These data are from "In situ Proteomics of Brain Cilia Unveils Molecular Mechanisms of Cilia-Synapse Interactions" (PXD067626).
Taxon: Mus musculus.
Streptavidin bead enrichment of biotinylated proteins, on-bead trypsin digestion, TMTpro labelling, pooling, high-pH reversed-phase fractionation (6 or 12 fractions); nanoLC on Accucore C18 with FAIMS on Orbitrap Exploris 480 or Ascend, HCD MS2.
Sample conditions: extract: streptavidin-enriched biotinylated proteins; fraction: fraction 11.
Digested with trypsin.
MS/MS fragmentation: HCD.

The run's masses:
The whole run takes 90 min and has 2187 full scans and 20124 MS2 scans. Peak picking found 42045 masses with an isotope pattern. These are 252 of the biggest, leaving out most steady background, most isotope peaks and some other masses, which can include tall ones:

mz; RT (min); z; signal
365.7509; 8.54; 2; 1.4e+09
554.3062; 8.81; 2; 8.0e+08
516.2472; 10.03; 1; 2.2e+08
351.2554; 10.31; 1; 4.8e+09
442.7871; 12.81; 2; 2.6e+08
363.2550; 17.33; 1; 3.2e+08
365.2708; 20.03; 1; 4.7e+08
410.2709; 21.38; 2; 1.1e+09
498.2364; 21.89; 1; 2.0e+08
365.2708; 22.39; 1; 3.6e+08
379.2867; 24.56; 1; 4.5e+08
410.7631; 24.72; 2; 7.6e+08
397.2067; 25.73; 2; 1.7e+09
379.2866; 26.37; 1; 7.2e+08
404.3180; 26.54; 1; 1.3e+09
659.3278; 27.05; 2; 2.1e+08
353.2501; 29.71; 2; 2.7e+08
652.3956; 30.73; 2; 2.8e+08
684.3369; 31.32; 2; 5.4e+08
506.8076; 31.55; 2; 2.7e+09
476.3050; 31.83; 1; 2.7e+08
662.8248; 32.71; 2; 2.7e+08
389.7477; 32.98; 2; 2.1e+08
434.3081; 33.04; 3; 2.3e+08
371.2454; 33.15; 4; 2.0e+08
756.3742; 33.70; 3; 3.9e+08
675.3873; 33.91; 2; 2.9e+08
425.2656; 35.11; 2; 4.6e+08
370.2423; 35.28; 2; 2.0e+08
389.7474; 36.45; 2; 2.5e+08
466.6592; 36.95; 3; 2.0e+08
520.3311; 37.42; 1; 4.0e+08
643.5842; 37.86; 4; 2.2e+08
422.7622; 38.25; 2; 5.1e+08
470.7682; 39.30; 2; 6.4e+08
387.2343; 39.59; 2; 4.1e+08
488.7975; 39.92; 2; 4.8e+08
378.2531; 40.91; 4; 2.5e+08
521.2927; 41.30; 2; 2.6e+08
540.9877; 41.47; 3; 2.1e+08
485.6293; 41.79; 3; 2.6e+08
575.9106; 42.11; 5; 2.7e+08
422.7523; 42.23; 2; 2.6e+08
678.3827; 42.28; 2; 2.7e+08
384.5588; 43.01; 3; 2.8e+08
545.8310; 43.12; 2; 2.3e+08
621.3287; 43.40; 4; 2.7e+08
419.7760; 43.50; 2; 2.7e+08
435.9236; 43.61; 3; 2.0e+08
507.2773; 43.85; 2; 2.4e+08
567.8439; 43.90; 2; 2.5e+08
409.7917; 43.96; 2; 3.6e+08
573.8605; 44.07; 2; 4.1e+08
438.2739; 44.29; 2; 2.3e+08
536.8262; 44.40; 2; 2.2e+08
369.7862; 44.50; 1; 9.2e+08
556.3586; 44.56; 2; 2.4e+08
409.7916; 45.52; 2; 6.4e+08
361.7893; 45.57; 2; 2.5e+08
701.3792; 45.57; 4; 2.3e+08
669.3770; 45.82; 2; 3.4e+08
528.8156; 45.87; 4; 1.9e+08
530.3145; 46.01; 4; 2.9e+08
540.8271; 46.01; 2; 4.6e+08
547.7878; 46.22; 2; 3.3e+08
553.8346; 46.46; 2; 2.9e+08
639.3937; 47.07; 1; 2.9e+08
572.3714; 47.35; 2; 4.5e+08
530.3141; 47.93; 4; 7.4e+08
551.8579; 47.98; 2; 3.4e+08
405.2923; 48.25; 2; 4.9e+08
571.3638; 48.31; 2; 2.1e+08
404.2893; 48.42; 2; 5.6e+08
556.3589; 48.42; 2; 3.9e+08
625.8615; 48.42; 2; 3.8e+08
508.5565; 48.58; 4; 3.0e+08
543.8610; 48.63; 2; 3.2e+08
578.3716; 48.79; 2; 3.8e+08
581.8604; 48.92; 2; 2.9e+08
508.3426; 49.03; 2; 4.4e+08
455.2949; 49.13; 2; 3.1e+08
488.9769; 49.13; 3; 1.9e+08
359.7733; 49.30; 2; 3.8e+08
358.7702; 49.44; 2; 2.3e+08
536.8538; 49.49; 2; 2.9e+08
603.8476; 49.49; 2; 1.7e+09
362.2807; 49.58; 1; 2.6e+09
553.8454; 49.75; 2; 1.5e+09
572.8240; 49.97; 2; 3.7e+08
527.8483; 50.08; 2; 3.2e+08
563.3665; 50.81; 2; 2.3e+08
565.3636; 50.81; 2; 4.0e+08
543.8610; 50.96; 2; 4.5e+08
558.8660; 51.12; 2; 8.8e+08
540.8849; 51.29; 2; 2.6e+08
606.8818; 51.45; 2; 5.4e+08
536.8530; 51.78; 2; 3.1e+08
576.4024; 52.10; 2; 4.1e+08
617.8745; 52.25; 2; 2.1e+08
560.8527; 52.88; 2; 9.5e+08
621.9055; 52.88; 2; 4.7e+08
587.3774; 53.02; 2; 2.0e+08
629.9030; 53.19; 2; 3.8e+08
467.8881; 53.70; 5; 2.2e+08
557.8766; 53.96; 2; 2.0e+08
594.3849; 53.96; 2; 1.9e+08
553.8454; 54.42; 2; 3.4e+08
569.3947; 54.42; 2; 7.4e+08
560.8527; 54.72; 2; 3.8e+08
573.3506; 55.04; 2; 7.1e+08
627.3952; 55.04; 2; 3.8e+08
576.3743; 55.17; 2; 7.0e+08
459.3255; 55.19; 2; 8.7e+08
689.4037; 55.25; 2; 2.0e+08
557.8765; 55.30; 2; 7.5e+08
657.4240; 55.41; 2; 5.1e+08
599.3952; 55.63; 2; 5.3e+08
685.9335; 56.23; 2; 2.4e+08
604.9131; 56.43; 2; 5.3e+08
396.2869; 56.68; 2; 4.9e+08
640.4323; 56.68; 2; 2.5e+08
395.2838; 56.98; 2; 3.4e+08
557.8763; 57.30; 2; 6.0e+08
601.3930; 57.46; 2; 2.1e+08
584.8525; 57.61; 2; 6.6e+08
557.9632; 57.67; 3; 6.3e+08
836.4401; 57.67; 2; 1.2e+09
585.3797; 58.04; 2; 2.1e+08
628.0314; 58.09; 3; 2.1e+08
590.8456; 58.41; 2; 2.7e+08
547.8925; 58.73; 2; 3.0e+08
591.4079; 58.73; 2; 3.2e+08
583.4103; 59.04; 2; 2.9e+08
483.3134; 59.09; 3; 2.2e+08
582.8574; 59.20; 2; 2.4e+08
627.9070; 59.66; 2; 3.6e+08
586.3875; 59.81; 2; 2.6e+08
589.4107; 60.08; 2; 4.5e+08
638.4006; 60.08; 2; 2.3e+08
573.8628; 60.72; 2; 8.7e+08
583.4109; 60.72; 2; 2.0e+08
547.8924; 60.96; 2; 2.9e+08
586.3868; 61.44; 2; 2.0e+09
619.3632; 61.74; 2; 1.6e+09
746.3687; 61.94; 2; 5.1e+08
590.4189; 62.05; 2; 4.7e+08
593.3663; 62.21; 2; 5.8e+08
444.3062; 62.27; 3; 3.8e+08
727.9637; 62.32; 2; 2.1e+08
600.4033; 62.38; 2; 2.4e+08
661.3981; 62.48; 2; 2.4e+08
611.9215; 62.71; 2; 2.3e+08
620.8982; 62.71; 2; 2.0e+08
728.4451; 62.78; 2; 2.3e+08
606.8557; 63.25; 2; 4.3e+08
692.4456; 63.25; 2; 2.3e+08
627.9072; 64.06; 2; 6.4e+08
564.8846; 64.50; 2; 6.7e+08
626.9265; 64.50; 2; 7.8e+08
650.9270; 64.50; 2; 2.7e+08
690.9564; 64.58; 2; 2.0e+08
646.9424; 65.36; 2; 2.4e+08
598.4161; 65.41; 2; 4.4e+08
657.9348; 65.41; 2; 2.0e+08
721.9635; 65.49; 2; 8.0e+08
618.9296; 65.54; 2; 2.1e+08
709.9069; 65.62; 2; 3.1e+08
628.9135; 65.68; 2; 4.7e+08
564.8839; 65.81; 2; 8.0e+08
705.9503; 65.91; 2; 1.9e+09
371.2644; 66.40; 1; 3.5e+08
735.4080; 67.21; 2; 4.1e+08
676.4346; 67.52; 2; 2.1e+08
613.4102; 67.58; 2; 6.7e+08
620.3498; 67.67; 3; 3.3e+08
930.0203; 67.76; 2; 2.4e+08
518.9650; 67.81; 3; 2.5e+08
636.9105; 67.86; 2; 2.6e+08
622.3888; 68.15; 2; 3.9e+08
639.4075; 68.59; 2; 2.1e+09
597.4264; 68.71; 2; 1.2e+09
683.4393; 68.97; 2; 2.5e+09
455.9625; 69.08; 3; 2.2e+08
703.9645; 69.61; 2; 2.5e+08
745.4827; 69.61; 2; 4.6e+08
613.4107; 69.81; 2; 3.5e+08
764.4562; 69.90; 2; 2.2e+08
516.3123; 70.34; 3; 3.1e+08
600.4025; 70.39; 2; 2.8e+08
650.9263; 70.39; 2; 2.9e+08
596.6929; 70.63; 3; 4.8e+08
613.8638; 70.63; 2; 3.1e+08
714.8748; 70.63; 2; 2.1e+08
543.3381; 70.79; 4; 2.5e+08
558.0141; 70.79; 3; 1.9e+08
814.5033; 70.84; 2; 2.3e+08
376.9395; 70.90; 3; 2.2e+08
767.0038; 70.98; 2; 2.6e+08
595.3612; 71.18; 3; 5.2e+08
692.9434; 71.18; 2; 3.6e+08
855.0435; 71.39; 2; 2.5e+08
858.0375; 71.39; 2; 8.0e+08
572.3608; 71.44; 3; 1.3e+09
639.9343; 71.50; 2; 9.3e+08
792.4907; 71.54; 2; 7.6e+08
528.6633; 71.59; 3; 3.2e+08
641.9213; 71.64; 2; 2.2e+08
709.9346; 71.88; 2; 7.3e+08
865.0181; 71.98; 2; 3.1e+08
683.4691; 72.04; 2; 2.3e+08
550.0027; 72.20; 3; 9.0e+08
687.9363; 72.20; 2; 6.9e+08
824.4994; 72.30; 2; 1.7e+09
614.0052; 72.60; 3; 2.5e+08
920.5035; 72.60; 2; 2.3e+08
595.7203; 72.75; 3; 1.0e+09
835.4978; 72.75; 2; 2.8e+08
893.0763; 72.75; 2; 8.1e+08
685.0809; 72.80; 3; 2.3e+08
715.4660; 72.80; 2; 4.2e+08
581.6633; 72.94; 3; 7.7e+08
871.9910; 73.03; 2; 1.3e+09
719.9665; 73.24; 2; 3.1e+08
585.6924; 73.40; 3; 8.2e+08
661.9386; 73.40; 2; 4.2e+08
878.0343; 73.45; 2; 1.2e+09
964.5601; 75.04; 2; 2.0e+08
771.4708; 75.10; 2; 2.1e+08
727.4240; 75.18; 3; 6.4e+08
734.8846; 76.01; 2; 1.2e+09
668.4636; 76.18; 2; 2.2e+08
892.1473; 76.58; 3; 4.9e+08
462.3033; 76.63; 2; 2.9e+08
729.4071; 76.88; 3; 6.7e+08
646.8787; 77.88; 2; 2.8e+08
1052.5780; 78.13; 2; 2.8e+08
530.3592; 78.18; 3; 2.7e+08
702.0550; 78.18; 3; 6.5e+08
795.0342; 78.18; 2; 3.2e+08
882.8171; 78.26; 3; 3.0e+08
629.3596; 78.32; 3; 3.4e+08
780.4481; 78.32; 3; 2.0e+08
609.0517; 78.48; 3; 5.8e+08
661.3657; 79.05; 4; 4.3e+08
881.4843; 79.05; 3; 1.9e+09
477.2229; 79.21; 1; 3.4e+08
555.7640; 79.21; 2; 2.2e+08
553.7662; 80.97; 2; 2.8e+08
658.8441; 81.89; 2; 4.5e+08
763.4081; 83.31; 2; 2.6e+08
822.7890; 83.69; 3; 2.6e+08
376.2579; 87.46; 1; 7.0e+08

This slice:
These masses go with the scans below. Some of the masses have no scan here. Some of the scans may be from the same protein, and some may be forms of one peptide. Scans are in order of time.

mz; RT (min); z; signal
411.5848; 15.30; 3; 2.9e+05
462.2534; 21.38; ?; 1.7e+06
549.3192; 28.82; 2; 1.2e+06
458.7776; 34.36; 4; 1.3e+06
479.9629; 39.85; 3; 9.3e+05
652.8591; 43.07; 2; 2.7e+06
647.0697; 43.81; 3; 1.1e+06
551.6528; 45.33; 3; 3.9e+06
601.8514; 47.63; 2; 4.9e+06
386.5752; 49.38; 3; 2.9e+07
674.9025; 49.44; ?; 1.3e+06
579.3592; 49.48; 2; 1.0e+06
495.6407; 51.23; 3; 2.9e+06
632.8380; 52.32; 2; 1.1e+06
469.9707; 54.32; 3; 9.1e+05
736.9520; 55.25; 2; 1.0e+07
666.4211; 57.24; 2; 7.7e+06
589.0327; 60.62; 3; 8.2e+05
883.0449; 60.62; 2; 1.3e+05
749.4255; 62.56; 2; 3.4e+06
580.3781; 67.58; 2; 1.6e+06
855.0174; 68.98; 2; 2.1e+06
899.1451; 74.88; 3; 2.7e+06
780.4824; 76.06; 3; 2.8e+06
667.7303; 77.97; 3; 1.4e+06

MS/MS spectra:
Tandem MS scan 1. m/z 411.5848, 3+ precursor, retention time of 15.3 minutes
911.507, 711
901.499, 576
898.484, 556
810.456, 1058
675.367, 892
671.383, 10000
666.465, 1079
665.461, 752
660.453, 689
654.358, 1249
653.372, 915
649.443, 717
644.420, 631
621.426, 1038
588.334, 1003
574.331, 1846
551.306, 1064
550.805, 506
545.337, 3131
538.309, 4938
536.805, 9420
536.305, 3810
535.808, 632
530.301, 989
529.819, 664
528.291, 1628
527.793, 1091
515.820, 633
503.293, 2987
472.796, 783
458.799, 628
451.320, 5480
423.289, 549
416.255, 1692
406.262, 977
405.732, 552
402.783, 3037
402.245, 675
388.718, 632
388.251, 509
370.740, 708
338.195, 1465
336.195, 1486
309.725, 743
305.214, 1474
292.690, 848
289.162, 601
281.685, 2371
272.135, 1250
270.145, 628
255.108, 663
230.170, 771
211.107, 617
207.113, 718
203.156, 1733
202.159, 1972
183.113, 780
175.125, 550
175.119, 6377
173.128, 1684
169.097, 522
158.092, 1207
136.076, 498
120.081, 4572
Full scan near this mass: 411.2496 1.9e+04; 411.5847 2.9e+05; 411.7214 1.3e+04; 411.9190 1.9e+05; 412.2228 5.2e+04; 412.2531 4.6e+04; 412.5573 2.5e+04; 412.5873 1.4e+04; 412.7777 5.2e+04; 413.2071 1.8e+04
Peaks accounted for: y1 175.119 | y2 289.162 | y3 402.245 | y4 503.293 | y5 574.331 | y6 671.383 | y6^2+ 336.195 | b1 406.262 | b2^2+ 281.685 | b5^2+ 416.255 | b6^2+ 472.796 | b7^2+ 529.819 | y1-17 158.092 | y2-17 272.135 | y6-18 653.372 | y6-17 654.358 | y7-17 810.456 | y7-17^2+ 405.732 | b2-17 545.337 | internal PAT 270.145 | cleaved tag 305.214
Possible peptides:
1) (+304.21)-TRPATLNR (0.99)

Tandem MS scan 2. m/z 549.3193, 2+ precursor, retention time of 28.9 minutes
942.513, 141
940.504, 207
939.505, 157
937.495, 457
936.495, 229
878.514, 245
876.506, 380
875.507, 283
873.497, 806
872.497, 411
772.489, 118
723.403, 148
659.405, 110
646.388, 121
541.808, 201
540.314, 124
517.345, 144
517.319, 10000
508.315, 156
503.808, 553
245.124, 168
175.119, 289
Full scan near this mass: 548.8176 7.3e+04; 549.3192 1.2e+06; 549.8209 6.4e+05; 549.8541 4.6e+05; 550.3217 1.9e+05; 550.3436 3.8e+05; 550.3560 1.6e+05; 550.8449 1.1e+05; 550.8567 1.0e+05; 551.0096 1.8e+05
Peaks accounted for: y1 175.119 | y6 646.388 | b4 723.403 | y2-17 245.124 | b4-64 659.405 | b5-64 772.489 | prec-64^2+ 517.319 | prec-18^2+ 540.314
Possible peptides:
1) (+304.21)-M(+15.99)GTLLSR (0.80)

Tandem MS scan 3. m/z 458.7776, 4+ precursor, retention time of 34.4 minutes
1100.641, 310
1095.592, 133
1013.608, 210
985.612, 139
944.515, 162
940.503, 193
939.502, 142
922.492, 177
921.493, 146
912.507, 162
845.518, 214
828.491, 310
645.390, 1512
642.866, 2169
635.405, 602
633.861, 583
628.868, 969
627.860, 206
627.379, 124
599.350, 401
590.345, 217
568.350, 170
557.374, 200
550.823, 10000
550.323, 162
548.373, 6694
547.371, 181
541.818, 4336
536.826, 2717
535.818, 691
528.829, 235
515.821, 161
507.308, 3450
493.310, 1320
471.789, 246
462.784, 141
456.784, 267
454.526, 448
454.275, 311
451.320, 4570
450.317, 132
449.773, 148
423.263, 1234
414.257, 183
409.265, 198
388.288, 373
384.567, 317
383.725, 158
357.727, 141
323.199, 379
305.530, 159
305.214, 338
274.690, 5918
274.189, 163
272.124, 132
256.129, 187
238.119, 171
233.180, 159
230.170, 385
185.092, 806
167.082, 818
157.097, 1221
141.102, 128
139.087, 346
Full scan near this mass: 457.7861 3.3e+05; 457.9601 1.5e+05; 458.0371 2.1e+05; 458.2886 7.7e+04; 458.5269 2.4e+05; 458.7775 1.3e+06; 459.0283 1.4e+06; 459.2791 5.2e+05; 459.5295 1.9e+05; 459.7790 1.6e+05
Peaks accounted for: y1 451.320 | y2 548.373 | y2^2+ 274.690 | y3 635.405 | b5 845.518 | b5^2+ 423.263 | b6^2+ 471.789 | b7 1013.608 | b7^2+ 507.308 | b8 1100.641 | b8^2+ 550.823 | b9^2+ 599.350 | b10^2+ 642.866 | y4-18^2+ 357.727 | b2-17 557.374 | b5-17 828.491 | b5-18^2+ 414.257 | b6-18^2+ 462.784 | b8-18^2+ 541.818 | b9-18^2+ 590.345 | b10-18^2+ 633.861 | a7 985.612 | prec-18^4+ 454.275 | prec-17^4+ 454.526 | internal PS-28 157.097 | internal PS-18 167.082 | internal PS 185.092 | internal SPA-18 238.119 | internal SPA 256.129 | internal PSS 272.124 | cleaved tag 305.214
Possible peptides:
1) (+304.21)-RLPSSPASPSPK(+304.21) (0.99)

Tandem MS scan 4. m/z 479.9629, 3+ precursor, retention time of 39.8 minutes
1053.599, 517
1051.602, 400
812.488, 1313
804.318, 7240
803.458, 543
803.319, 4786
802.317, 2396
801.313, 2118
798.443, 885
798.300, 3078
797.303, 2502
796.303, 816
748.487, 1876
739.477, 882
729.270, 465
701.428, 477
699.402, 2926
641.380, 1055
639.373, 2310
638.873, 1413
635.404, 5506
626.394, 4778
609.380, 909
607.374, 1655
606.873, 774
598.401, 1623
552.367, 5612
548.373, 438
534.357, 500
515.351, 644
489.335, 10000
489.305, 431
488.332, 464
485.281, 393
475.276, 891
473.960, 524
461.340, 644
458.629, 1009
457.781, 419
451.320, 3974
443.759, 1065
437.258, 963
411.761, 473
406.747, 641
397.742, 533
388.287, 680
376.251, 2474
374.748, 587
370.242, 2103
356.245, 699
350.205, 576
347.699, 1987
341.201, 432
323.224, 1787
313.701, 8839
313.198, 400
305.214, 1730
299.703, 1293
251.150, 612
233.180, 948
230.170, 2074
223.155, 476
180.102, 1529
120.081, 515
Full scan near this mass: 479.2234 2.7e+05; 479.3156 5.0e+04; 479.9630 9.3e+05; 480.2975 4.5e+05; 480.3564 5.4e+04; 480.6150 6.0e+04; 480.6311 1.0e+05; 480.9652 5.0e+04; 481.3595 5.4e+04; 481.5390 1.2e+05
Peaks accounted for: y1 451.320 | y2 552.367 | y3 699.402 | y3^2+ 350.205 | y4 812.488 | y4^2+ 406.747 | y5^2+ 475.276 | b1 376.251 | b2 489.335 | b3 626.394 | b3^2+ 313.701 | b4 739.477 | b4^2+ 370.242 | b5^2+ 443.759 | y2-18 534.357 | y3-64 635.404 | y3-18^2+ 341.201 | y4-64 748.487 | y4-64^2+ 374.748 | y4-18^2+ 397.742 | b6-18^2+ 485.281 | a2 461.340 | a3 598.401 | prec-64^3+ 458.629 | prec-18^3+ 473.960 | internal LH-28 223.155 | internal LH 251.150 | cleaved tag 305.214
Possible peptides:
1) (+304.21)-ALHLM(+15.99)TK(+304.21) (0.99)

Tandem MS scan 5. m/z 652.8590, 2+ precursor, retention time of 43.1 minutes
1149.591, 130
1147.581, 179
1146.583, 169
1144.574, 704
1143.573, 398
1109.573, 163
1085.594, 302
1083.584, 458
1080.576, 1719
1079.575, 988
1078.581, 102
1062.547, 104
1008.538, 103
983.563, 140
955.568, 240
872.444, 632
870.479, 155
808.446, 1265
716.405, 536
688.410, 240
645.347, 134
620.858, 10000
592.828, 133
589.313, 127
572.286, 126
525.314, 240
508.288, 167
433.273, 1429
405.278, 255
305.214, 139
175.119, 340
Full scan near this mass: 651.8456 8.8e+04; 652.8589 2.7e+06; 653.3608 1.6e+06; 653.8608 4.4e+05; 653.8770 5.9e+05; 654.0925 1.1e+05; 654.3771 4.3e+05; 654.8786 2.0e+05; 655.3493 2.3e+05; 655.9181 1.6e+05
Peaks accounted for: y1 175.119 | y5 589.313 | y7 872.444 | b1 433.273 | b3 716.405 | b5 870.479 | b6 983.563 | y5-64 525.314 | y5-17 572.286 | y7-64 808.446 | a1 405.278 | a3 688.410 | a6 955.568 | prec-64^2+ 620.858 | cleaved tag 305.214
Possible peptides:
1) (+304.21)-QPWPGIM(+15.99)R (0.99)

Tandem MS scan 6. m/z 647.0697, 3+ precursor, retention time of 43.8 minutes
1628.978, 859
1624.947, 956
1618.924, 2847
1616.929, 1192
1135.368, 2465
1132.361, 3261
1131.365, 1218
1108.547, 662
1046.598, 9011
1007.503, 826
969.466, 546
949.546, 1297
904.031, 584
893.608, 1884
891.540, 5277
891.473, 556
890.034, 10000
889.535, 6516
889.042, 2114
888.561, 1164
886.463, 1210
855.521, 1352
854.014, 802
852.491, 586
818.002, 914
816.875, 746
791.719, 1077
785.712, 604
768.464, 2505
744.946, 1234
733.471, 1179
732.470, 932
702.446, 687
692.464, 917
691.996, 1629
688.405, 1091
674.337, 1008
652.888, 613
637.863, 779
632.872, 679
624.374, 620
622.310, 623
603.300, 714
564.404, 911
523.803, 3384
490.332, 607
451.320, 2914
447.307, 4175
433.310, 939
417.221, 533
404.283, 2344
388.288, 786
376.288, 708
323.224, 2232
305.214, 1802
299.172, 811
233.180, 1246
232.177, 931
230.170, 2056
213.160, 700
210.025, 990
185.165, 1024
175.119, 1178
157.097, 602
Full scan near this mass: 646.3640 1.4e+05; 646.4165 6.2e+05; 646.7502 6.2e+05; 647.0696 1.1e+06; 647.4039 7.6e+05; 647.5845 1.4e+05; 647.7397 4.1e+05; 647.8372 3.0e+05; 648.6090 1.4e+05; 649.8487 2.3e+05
Peaks accounted for: y1 451.320 | y2 564.404 | y4 692.464 | y5 852.491 | y6 949.546 | y7 1046.598 | y7^2+ 523.803 | y9^2+ 768.464 | b1 404.283 | b3 893.608 | b3^2+ 447.307 | b6^2+ 624.374 | b7^2+ 652.888 | b8^2+ 688.405 | b9^2+ 744.946 | a1 376.288 | a2 433.310 | cleaved tag 305.214
Possible peptides:
1) (+304.21)-VGK(+304.21)PPC(+57.02)GALK(+304.21) (0.99)

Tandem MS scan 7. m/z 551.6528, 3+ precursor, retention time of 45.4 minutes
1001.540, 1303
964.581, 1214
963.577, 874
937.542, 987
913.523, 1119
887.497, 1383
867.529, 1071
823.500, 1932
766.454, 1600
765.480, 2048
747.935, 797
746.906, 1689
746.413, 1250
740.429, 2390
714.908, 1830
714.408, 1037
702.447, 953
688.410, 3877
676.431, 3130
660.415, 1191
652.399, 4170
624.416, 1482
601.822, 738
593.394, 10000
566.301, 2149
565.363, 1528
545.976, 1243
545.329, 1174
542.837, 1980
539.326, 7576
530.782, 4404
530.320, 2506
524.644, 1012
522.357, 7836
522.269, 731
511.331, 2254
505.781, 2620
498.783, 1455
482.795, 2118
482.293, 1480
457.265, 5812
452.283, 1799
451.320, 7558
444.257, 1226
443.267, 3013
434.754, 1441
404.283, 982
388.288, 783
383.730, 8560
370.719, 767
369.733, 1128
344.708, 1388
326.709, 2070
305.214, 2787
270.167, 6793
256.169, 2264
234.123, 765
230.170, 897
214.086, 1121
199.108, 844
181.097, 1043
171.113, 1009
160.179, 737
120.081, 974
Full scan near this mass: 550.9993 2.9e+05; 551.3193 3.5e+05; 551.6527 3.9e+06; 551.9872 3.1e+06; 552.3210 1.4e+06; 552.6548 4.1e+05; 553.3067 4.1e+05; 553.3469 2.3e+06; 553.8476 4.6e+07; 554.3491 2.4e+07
Peaks accounted for: y1 451.320 | y2 522.357 | y3 593.394 | y4 740.429 | y4^2+ 370.719 | y5 887.497 | y5^2+ 444.257 | y6 1001.540 | b2 539.326 | b2^2+ 270.167 | b3^2+ 326.709 | b4 766.454 | b4^2+ 383.730 | b5 913.523 | b5^2+ 457.265 | b6^2+ 530.782 | b7^2+ 566.301 | b8^2+ 601.822 | y4-64 676.431 | y5-64 823.500 | y6-64 937.542 | b6-17^2+ 522.269 | a2 511.331 | a3 624.416 | prec-64^3+ 530.320 | prec-17^3+ 545.976 | imm F 120.081 | cleaved tag 305.214
Possible peptides:
1) (+304.21)-PHINFM(+15.99)AAK(+304.21) (0.99)

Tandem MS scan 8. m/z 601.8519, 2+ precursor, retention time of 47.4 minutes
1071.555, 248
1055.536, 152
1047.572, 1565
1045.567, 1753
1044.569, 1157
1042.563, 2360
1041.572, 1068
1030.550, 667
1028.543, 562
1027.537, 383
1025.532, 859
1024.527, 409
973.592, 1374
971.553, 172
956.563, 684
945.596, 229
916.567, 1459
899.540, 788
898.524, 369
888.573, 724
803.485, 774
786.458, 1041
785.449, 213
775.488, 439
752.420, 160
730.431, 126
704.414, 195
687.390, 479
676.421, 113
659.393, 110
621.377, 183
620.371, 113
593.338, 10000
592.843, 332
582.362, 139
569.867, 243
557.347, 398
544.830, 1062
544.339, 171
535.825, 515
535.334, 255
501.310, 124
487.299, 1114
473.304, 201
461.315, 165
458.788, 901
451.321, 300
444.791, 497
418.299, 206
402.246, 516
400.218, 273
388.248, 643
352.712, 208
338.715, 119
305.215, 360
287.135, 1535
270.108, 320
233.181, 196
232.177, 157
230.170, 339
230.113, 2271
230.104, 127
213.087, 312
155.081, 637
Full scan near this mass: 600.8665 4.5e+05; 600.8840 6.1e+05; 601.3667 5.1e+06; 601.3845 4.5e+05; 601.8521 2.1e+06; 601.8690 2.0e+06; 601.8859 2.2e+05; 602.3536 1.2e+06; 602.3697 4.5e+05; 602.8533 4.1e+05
Peaks accounted for: y2 230.113 | y3 287.135 | y4 400.218 | b1 461.315 | b3 704.414 | b4 803.485 | b4^2+ 402.246 | b5 916.567 | b5^2+ 458.788 | b6 973.592 | b6^2+ 487.299 | b7^2+ 535.825 | y2-17 213.087 | y3-17 270.108 | b2-17 501.310 | b3-17 687.390 | b4-17 786.458 | b5-17 899.540 | b6-17 956.563 | a3 676.421 | a4 775.488 | a5 888.573 | a6 945.596 | prec-18^2+ 592.843 | prec-17^2+ 593.338 | internal GP 155.081 | cleaved tag 305.215
Possible peptides:
1) (+304.21)-RGWVLGPN (0.99)

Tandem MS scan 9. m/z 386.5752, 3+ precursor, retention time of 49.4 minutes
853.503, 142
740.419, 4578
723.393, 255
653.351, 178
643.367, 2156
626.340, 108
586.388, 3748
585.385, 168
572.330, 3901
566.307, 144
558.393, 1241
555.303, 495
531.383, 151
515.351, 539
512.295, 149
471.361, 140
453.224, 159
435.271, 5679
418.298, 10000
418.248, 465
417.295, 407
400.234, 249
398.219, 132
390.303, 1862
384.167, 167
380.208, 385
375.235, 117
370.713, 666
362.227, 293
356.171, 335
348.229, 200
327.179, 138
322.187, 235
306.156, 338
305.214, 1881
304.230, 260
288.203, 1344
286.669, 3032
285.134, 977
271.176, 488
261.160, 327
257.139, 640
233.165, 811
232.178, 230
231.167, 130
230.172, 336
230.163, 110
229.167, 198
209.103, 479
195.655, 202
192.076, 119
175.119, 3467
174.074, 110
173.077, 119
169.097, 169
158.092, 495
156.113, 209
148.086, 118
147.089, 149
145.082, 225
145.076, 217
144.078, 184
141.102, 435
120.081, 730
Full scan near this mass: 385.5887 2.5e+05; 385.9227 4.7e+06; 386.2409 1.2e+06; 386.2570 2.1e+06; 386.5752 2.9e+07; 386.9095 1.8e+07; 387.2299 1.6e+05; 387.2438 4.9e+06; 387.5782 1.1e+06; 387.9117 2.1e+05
Peaks accounted for: y1 175.119 | y2 288.203 | y3 435.271 | y4 572.330 | y4^2+ 286.669 | y5 643.367 | y5^2+ 322.187 | y6 740.419 | y6^2+ 370.713 | b1 418.298 | b2 515.351 | b3 586.388 | b4^2+ 362.227 | y1-17 158.092 | y2-17 271.176 | y3-17 418.248 | y4-17 555.303 | y5-17 626.340 | y6-17 723.393 | a1 390.303 | a3 558.393 | internal PA-28 141.102 | internal PA 169.097 | internal AH 209.103 | internal FL-28 233.165 | internal HF-28 257.139 | internal FL 261.160 | internal HF 285.134 | internal PAH 306.156 | internal AHF 356.171 | internal HFL 398.219 | internal PAHF 453.224 | internal PAHFL 566.307 | imm F 120.081 | cleaved tag 305.214
Possible peptides:
1) (+304.21)-LPAHFLR (0.99)

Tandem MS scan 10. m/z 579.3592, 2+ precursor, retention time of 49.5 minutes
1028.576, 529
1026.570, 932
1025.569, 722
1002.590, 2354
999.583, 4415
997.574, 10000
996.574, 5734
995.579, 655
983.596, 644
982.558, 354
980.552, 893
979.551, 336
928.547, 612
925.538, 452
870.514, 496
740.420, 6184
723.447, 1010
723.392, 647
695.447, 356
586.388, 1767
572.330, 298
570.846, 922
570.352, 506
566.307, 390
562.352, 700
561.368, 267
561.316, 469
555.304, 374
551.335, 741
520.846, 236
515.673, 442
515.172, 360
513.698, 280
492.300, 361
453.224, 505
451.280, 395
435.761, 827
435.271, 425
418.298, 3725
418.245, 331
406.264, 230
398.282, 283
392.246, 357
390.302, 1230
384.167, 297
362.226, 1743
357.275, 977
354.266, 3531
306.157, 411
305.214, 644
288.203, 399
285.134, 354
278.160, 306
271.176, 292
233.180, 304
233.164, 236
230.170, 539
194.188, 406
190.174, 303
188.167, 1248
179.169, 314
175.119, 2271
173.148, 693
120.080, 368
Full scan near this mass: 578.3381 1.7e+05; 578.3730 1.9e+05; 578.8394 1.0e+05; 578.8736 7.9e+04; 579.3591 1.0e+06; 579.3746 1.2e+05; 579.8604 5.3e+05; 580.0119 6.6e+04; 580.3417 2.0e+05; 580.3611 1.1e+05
The same neutral mass as scan 9, at another charge and at about the same time. Recurring here: that scan's b1, b3, b4^2+, y1, y2, y3, y4 and y6.
Peaks accounted for: y1 175.119 | y2 288.203 | y3 435.271 | y4 572.330 | y6 740.420 | b1 418.298 | b3 586.388 | b4 723.447 | b4^2+ 362.226 | b5 870.514 | b5^2+ 435.761 | b6 983.596 | b6^2+ 492.300 | y2-17 271.176 | y3-17 418.245 | y4-17 555.304 | y6-17 723.392 | a1 390.302 | a4 695.447 | prec-18^2+ 570.352 | prec-17^2+ 570.846 | internal PAH 306.157 | internal PAHF 453.224 | internal PAHFL 566.307 | imm F 120.080 | cleaved tag 305.214
Possible peptides:
1) (+304.21)-LPAHFLR (0.90)

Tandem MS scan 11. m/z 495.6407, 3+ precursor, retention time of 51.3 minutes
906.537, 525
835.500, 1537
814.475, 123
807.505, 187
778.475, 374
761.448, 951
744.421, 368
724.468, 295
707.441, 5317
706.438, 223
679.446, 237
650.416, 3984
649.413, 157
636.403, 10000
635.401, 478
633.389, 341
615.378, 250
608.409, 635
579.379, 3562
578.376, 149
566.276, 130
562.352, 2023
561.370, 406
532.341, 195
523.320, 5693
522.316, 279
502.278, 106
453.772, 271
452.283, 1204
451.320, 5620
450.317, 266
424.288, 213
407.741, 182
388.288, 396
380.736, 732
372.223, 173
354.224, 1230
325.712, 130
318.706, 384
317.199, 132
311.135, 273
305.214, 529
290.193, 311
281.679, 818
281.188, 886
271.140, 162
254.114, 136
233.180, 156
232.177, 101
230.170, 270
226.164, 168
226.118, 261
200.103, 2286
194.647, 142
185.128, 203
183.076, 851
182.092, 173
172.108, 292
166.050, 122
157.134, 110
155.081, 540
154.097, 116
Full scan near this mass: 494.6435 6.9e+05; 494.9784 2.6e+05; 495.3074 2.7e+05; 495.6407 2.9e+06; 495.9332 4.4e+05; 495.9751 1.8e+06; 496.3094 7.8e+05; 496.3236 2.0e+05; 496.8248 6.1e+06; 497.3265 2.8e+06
Peaks accounted for: y1 451.320 | y1^2+ 226.164 | y2 579.379 | y2^2+ 290.193 | y3 650.416 | y3^2+ 325.712 | y4 778.475 | b1 452.283 | b2 523.320 | b3 636.403 | b4 707.441 | b5 835.500 | b6 906.537 | y2-18 561.370 | y2-17 562.352 | y2-17^2+ 281.679 | y3-17 633.389 | y3-17^2+ 317.199 | y4-17 761.448 | a1 424.288 | a3 608.409 | a4 679.446 | a5 807.505 | internal AL-28 157.134 | internal AQ-28 172.108 | internal AL 185.128 | internal AQ 200.103 | internal AQA 271.140 | cleaved tag 305.214
Possible peptides:
1) (+304.21)-FALAQAQK(+304.21) (0.99)

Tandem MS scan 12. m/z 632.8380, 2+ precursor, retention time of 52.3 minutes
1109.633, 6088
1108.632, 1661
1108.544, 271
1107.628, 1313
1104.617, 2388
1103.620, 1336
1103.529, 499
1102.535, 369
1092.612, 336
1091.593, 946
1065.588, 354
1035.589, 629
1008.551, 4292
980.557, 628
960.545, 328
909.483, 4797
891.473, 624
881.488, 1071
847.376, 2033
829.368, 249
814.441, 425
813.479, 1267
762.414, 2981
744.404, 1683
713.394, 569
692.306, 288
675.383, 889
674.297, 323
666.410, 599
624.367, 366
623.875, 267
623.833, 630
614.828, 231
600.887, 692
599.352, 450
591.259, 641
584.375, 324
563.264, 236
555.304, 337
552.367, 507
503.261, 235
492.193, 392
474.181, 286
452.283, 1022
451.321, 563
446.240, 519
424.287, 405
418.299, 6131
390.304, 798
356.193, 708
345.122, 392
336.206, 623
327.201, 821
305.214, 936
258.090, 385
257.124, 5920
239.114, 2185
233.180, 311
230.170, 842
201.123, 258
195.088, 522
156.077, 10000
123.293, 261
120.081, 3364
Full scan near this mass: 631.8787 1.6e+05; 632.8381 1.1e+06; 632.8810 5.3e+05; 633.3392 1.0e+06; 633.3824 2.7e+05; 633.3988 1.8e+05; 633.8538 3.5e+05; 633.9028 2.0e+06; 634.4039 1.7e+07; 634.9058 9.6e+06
Peaks accounted for: y1 156.077 | y2 257.124 | y3 356.193 | y4 503.261 | y7 847.376 | b1 418.299 | b3 675.383 | b4 762.414 | b5 909.483 | b6 1008.551 | y2-18 239.114 | y7-18 829.368 | b4-18 744.404 | b5-18 891.473 | b7-18 1091.593 | a1 390.304 | a5 881.488 | a6 980.557 | prec-18^2+ 623.833 | internal VT 201.123 | internal PC(+57.02) 258.090 | internal PC(+57.02)S 345.122 | internal PC(+57.02)SF 492.193 | internal PC(+57.02)SFV 591.259 | internal PC(+57.02)SFVT 692.306 | imm F 120.081 | cleaved tag 305.214
Possible peptides:
1) (+304.21)-LPC(+57.02)SFVTH (0.99)

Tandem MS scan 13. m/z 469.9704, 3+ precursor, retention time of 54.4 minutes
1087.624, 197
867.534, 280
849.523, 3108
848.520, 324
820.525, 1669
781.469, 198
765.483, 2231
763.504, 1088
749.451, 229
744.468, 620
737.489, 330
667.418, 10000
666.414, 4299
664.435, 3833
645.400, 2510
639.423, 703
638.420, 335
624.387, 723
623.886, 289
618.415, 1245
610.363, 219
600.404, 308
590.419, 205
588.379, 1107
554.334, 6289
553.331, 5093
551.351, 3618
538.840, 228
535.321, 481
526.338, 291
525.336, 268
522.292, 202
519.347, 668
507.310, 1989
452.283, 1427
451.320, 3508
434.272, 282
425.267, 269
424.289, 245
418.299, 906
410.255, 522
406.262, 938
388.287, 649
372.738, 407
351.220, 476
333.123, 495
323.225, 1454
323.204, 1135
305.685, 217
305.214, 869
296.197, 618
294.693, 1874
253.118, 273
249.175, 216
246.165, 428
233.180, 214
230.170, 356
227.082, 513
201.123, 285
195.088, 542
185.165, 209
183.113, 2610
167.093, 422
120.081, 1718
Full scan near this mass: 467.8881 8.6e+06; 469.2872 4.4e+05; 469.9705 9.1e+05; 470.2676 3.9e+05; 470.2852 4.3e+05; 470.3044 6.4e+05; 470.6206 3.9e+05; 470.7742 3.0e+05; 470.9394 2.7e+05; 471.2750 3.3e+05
Peaks accounted for: y1 451.320 | y2 588.379 | y2^2+ 294.693 | y3 645.400 | y3^2+ 323.204 | y4 744.468 | y4^2+ 372.738 | b1 452.283 | b2 551.351 | b3 664.435 | b4 763.504 | b5 820.525 | a1 424.289 | imm F 120.081 | cleaved tag 305.214
Possible peptides:
1) (+304.21)-FVLVGHK(+304.21) (0.99)

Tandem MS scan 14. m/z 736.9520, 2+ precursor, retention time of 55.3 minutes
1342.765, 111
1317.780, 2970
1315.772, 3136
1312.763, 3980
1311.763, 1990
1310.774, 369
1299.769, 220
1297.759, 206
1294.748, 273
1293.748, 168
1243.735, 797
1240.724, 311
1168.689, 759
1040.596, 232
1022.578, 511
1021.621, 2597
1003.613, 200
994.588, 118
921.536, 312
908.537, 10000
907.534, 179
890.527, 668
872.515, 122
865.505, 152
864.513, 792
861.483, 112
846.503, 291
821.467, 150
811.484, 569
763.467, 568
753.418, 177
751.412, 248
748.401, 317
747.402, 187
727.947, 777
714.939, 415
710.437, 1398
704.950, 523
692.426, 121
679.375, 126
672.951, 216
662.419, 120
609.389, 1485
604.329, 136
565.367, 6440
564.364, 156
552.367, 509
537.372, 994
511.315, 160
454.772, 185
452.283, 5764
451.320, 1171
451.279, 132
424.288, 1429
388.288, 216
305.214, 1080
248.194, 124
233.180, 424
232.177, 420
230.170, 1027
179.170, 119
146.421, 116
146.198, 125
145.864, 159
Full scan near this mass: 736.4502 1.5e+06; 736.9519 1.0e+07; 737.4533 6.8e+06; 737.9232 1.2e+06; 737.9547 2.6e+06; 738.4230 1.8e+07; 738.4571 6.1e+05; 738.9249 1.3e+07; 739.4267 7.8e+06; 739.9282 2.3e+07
Peaks accounted for: y1 451.320 | y2 552.367 | y3 609.389 | y4 710.437 | y5 811.484 | y6 908.537 | y6^2+ 454.772 | y7 1021.621 | y7^2+ 511.315 | b1 452.283 | b2 565.367 | b3 662.419 | b4 763.467 | b5 864.513 | b6 921.536 | b7 1022.578 | y4-18 692.426 | y6-18 890.527 | y7-18 1003.613 | b5-18 846.503 | a1 424.288 | a2 537.372 | a7 994.588 | prec-18^2+ 727.947 | cleaved tag 305.214
Possible peptides:
1) (+304.21)-FLPTTGTK(+304.21) (0.99)

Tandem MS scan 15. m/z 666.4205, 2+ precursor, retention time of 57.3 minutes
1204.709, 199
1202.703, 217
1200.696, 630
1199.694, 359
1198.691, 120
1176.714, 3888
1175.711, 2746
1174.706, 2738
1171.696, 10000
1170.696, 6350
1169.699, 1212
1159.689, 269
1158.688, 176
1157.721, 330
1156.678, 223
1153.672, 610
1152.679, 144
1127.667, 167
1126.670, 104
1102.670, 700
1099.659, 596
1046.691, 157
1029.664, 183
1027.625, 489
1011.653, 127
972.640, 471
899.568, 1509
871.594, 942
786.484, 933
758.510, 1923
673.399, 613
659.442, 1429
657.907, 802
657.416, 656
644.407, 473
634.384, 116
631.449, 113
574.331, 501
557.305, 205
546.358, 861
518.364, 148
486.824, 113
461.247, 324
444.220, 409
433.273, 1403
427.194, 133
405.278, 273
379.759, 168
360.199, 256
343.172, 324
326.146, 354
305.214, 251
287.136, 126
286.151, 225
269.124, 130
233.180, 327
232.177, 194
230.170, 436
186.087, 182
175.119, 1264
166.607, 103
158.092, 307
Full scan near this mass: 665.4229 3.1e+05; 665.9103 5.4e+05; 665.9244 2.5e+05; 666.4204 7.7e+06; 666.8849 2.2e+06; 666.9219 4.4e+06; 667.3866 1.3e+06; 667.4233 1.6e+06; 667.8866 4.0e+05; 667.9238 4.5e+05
Peaks accounted for: y1 175.119 | y3 360.199 | y4 461.247 | y5 574.331 | y6 673.399 | y7 786.484 | y8 899.568 | b1 433.273 | b2 546.358 | b3 659.442 | b4 758.510 | b5 871.594 | b6 972.640 | b7 1029.664 | b8 1157.721 | y1-17 158.092 | y2-17 286.151 | y3-17 343.172 | y4-17 444.220 | y5-17 557.305 | b7-18 1011.653 | a1 405.278 | a2 518.364 | a3 631.449 | prec-18^2+ 657.416 | prec-17^2+ 657.907 | internal TGQ-18 269.124 | internal TGQ 287.136 | cleaved tag 305.214
Possible peptides:
1) (+304.21)-QLLVLTGQR (0.99)

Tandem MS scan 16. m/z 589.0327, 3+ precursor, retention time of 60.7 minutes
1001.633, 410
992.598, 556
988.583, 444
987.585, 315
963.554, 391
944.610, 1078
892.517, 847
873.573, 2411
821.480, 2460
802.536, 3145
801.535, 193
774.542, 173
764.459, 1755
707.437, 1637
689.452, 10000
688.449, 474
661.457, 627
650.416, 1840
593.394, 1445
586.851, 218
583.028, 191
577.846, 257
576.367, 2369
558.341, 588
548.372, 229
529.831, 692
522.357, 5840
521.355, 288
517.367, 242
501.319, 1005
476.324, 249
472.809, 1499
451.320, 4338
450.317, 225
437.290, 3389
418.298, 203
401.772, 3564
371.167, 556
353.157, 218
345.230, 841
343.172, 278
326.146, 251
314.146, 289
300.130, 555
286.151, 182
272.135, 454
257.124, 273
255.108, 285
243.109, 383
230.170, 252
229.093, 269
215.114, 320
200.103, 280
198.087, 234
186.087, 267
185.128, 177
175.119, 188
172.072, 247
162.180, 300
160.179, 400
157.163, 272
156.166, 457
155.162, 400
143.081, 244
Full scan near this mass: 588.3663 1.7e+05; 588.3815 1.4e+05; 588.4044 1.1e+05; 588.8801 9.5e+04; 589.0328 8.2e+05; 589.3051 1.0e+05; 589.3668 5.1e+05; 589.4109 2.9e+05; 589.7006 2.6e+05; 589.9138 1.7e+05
Peaks accounted for: y1 451.320 | y2 522.357 | y3 593.394 | y4 650.416 | y5 707.437 | y6 764.459 | y7 821.480 | y8 892.517 | y9 963.554 | b3 576.367 | b4 689.452 | b5 802.536 | b6 873.573 | b7 944.610 | b8 1001.633 | y11-17^2+ 586.851 | a3 548.372 | a4 661.457 | a5 774.542 | prec-18^3+ 583.028 | internal AA 143.081 | internal GGG 172.072 | internal IA 185.128 | internal AGG 186.087 | internal AAG 200.103 | internal GGGG 229.093 | internal AGGG 243.109 | internal AAGG 257.124
Possible peptides:
1) (+304.21)-TGLLIAAGGGGAAK(+304.21) (0.99)

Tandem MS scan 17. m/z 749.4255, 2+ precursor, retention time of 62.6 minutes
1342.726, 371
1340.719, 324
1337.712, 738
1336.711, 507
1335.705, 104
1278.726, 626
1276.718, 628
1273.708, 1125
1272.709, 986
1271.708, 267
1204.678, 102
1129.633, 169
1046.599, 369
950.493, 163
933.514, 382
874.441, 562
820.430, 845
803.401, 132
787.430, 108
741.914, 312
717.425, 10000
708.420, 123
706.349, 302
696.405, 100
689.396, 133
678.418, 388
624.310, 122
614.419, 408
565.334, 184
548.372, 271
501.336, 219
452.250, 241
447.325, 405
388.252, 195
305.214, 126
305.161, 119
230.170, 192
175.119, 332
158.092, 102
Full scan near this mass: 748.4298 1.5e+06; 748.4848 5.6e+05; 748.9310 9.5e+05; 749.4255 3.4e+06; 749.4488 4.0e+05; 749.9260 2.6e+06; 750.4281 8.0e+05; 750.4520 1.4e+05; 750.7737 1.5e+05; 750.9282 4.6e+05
Peaks accounted for: y1 175.119 | y6 624.310 | y8 820.430 | y9 933.514 | y10 1046.599 | b1 452.250 | b2 565.334 | b3 678.418 | y1-17 158.092 | y2-17 305.161 | y7-17 706.349 | y8-17 803.401 | b2-64 501.336 | b3-64 614.419 | prec-64^2+ 717.425 | cleaved tag 305.214
Possible peptides:
1) (+304.21)-M(+15.99)ILPVGASSFR (0.99)

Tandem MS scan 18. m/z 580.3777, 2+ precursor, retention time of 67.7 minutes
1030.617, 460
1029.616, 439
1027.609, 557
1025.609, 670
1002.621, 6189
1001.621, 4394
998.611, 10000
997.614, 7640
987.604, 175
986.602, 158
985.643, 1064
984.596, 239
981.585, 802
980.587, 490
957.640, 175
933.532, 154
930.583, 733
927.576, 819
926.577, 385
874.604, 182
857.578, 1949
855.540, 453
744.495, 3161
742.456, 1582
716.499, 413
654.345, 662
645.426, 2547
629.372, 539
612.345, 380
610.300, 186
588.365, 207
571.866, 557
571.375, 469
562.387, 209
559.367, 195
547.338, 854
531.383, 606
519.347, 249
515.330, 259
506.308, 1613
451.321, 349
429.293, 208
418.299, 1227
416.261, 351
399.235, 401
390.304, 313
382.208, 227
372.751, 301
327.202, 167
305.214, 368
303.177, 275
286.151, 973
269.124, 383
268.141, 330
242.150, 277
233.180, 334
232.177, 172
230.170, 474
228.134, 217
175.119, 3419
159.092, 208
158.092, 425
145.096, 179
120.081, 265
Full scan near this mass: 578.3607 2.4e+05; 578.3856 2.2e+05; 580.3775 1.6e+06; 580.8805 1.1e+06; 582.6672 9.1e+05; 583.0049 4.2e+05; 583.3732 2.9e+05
Peaks accounted for: y1 175.119 | y2 303.177 | y3 416.261 | y4 515.330 | y5 629.372 | y6 742.456 | b1 418.299 | b2 531.383 | b3 645.426 | b4 744.495 | b5 857.578 | b6 985.643 | y1-17 158.092 | y2-17 286.151 | y3-17 399.235 | y5-17 612.345 | a1 390.304 | a4 716.499 | a6 957.640 | prec-18^2+ 571.375 | prec-17^2+ 571.866 | internal LNV 327.202 | cleaved tag 305.214
Possible peptides:
1) (+304.21)-LLNVLQR (0.99)

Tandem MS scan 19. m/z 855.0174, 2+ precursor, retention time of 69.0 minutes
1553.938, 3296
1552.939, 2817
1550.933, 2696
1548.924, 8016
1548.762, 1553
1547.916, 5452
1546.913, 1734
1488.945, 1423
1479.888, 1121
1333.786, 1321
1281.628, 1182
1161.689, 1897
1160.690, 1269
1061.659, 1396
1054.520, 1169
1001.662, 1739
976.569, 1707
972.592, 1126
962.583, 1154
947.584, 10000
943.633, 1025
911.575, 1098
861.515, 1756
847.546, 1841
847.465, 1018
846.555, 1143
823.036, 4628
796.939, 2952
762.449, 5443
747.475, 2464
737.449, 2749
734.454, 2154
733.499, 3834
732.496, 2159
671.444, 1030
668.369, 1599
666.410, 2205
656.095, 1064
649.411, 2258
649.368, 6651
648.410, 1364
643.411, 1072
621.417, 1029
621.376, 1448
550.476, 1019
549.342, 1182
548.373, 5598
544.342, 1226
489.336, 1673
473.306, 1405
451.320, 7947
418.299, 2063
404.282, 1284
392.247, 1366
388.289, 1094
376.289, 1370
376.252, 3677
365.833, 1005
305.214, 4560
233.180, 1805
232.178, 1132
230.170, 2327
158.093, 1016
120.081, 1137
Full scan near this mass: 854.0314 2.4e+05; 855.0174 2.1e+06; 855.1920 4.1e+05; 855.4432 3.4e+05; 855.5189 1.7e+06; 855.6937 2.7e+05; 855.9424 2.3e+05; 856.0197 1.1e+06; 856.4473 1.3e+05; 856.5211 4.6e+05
Peaks accounted for: y1 451.320 | y3 666.410 | y4 737.449 | y6 947.584 | y9 1333.786 | b1 376.252 | b2 489.336 | b3 649.368 | b4 762.449 | b6 972.592 | a3 621.376 | a4 734.454 | cleaved tag 305.214
Possible peptides:
1) (+304.21)-ALC(+57.02)IPLASQK(+304.21) (0.99)

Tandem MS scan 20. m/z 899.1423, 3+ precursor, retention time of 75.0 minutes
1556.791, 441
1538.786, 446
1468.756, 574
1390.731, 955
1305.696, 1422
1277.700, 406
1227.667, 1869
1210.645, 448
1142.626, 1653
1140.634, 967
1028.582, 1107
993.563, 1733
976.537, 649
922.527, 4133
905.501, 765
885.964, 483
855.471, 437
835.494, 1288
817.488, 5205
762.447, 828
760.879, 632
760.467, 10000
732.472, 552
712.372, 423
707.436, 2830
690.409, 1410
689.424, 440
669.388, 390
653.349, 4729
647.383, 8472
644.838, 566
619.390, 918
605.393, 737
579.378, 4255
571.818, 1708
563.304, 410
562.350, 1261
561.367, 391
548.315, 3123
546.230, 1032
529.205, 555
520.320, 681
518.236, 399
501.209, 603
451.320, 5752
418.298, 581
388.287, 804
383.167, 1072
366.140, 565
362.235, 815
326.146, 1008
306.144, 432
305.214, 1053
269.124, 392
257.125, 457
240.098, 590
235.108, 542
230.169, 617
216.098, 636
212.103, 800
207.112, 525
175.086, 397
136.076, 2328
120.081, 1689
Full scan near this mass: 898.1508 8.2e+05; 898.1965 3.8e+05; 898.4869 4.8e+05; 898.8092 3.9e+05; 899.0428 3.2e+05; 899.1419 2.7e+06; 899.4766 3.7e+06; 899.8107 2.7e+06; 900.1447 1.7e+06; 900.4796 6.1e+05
Peaks accounted for: y1 451.320 | y2 579.378 | y3 707.436 | y4 835.494 | y5 922.527 | y6 993.563 | y7 1140.634 | y8 1227.667 | y9 1390.731 | b1 362.235 | b2 548.315 | b3 647.383 | b4 760.467 | b5 817.488 | b7 1028.582 | b8 1142.626 | b9 1305.696 | b10 1468.756 | y2-18 561.367 | y2-17 562.350 | y3-18 689.424 | y3-17 690.409 | y5-17 905.501 | y6-17 976.537 | y8-17 1210.645 | a2 520.320 | a3 619.390 | a4 732.472 | a9 1277.700 | internal SF-28 207.112 | internal PN 212.103 | internal SQ 216.098 | internal SF 235.108 | internal QQ 257.125 | internal GPN 269.124 | internal SFA 306.144 | internal PNN 326.146 | internal GPNN 383.167 | imm F 120.081 | imm Y 136.076 | cleaved tag 305.214
Possible peptides:
1) (+304.21)-GWVLGPNNYYSFASQQQK(+304.21) (0.99)

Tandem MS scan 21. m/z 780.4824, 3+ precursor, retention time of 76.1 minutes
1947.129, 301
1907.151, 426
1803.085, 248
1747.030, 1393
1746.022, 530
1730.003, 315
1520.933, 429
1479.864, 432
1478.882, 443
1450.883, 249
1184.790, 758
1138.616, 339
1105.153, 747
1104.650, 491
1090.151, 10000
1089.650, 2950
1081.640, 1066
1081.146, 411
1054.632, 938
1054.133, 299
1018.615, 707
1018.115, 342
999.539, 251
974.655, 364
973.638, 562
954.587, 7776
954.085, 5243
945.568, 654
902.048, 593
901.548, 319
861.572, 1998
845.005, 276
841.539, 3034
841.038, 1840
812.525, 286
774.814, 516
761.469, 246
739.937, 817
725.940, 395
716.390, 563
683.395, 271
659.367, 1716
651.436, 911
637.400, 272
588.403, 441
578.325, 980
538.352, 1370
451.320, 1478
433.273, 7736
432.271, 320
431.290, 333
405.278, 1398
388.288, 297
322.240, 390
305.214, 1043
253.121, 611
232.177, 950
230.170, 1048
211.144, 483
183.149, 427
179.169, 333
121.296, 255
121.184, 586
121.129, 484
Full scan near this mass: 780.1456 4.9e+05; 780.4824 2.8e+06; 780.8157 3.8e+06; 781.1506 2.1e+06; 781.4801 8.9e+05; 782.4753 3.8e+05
Peaks accounted for: y1 451.320 | y2 538.352 | y3 651.436 | y5 861.572 | y5^2+ 431.290 | y6 974.655 | y8 1184.790 | y12^2+ 812.525 | y13^2+ 841.038 | y15 1907.151 | y15^2+ 954.085 | b1 433.273 | b3 659.367 | b4 716.390 | b7 999.539 | b8^2+ 578.325 | b10^2+ 683.395 | b11^2+ 739.937 | b13^2+ 845.005 | b14^2+ 901.548 | y15-17^2+ 945.568 | b8-17 1138.616 | a1 405.278 | internal PL-28 183.149 | internal PL 211.144 | cleaved tag 305.214 | y13^2+ 13C 841.539 | b14^2+ 13C 902.048 | y15^2+ 13C 954.587
Possible peptides:
1) (+304.21)-QPEGPSVRPLLPILSK(+304.21) (0.99)

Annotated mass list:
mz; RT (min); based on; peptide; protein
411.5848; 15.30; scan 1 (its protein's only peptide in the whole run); (+304.21)-TRPATLNR; Eif4g1 (rests on one peptide)
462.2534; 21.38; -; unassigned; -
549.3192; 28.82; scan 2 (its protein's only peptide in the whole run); (+304.21)-M(+15.99)GTLLSR (uncertain); Yars2, if the peptide is right (rests on one peptide)
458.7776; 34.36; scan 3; (+304.21)-RLPSSPASPSPK(+304.21); Epb41l1
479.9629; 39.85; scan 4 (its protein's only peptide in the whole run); (+304.21)-ALHLM(+15.99)TK(+304.21); Thg1l (rests on one peptide)
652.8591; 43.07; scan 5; (+304.21)-QPWPGIM(+15.99)R; Acss2
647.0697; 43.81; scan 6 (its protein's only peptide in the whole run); (+304.21)-VGK(+304.21)PPC(+57.02)GALK(+304.21); Rtf2 (rests on one peptide)
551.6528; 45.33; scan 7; (+304.21)-PHINFM(+15.99)AAK(+304.21); Ide
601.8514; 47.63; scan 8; (+304.21)-RGWVLGPN; Psmd8
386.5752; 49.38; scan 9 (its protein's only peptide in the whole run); (+304.21)-LPAHFLR; Mrpl28 (rests on one peptide)
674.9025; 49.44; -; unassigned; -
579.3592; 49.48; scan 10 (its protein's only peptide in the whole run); (+304.21)-LPAHFLR; Mrpl28 (rests on one peptide)
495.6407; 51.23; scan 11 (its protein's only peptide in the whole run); (+304.21)-FALAQAQK(+304.21); Tomm70 (rests on one peptide)
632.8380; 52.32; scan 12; (+304.21)-LPC(+57.02)SFVTH; Epb41l1 (or a close relative)
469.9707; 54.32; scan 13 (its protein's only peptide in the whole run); (+304.21)-FVLVGHK(+304.21); Rab39b (rests on one peptide)
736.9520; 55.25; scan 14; (+304.21)-FLPTTGTK(+304.21); Psmd8
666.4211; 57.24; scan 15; (+304.21)-QLLVLTGQR; Rab3gap2
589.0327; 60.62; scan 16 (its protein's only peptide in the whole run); (+304.21)-TGLLIAAGGGGAAK(+304.21); Preb (rests on one peptide)
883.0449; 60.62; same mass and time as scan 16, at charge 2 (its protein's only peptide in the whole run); (+304.21)-TGLLIAAGGGGAAK(+304.21); Preb (rests on one peptide)
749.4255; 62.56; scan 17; (+304.21)-M(+15.99)ILPVGASSFR; Eno1
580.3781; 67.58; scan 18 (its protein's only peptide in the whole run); (+304.21)-LLNVLQR; Nos1ap (rests on one peptide)
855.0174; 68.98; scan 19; (+304.21)-ALC(+57.02)IPLASQK(+304.21); Rab3gap2
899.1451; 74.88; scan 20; (+304.21)-GWVLGPNNYYSFASQQQK(+304.21); Psmd8
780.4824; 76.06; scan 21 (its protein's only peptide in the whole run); (+304.21)-QPEGPSVRPLLPILSK(+304.21); Ap5z1 (rests on one peptide)
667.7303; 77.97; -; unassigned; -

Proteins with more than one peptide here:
- Scans 3 and 12: 2 peptides of Band 4.1-like protein 1 (Epb41l1, Q9Z2H5). These scans cover residues 205-212 and 537-548 of its 879 residues. 1 of the peptides could also come from a close relative.
- Scans 8, 14 and 20: 3 peptides of 26S proteasome non-ATPase regulatory subunit 8 (Psmd8, Q9CX56). These scans cover residues 131-138 and 309-327 of its 353 residues.
- Scans 15 and 19: 2 peptides of Rab3 GTPase-activating protein non-catalytic subunit (Rab3gap2, Q8BMG7). These scans cover residues 134-143 and 1278-1286 of its 1366 residues.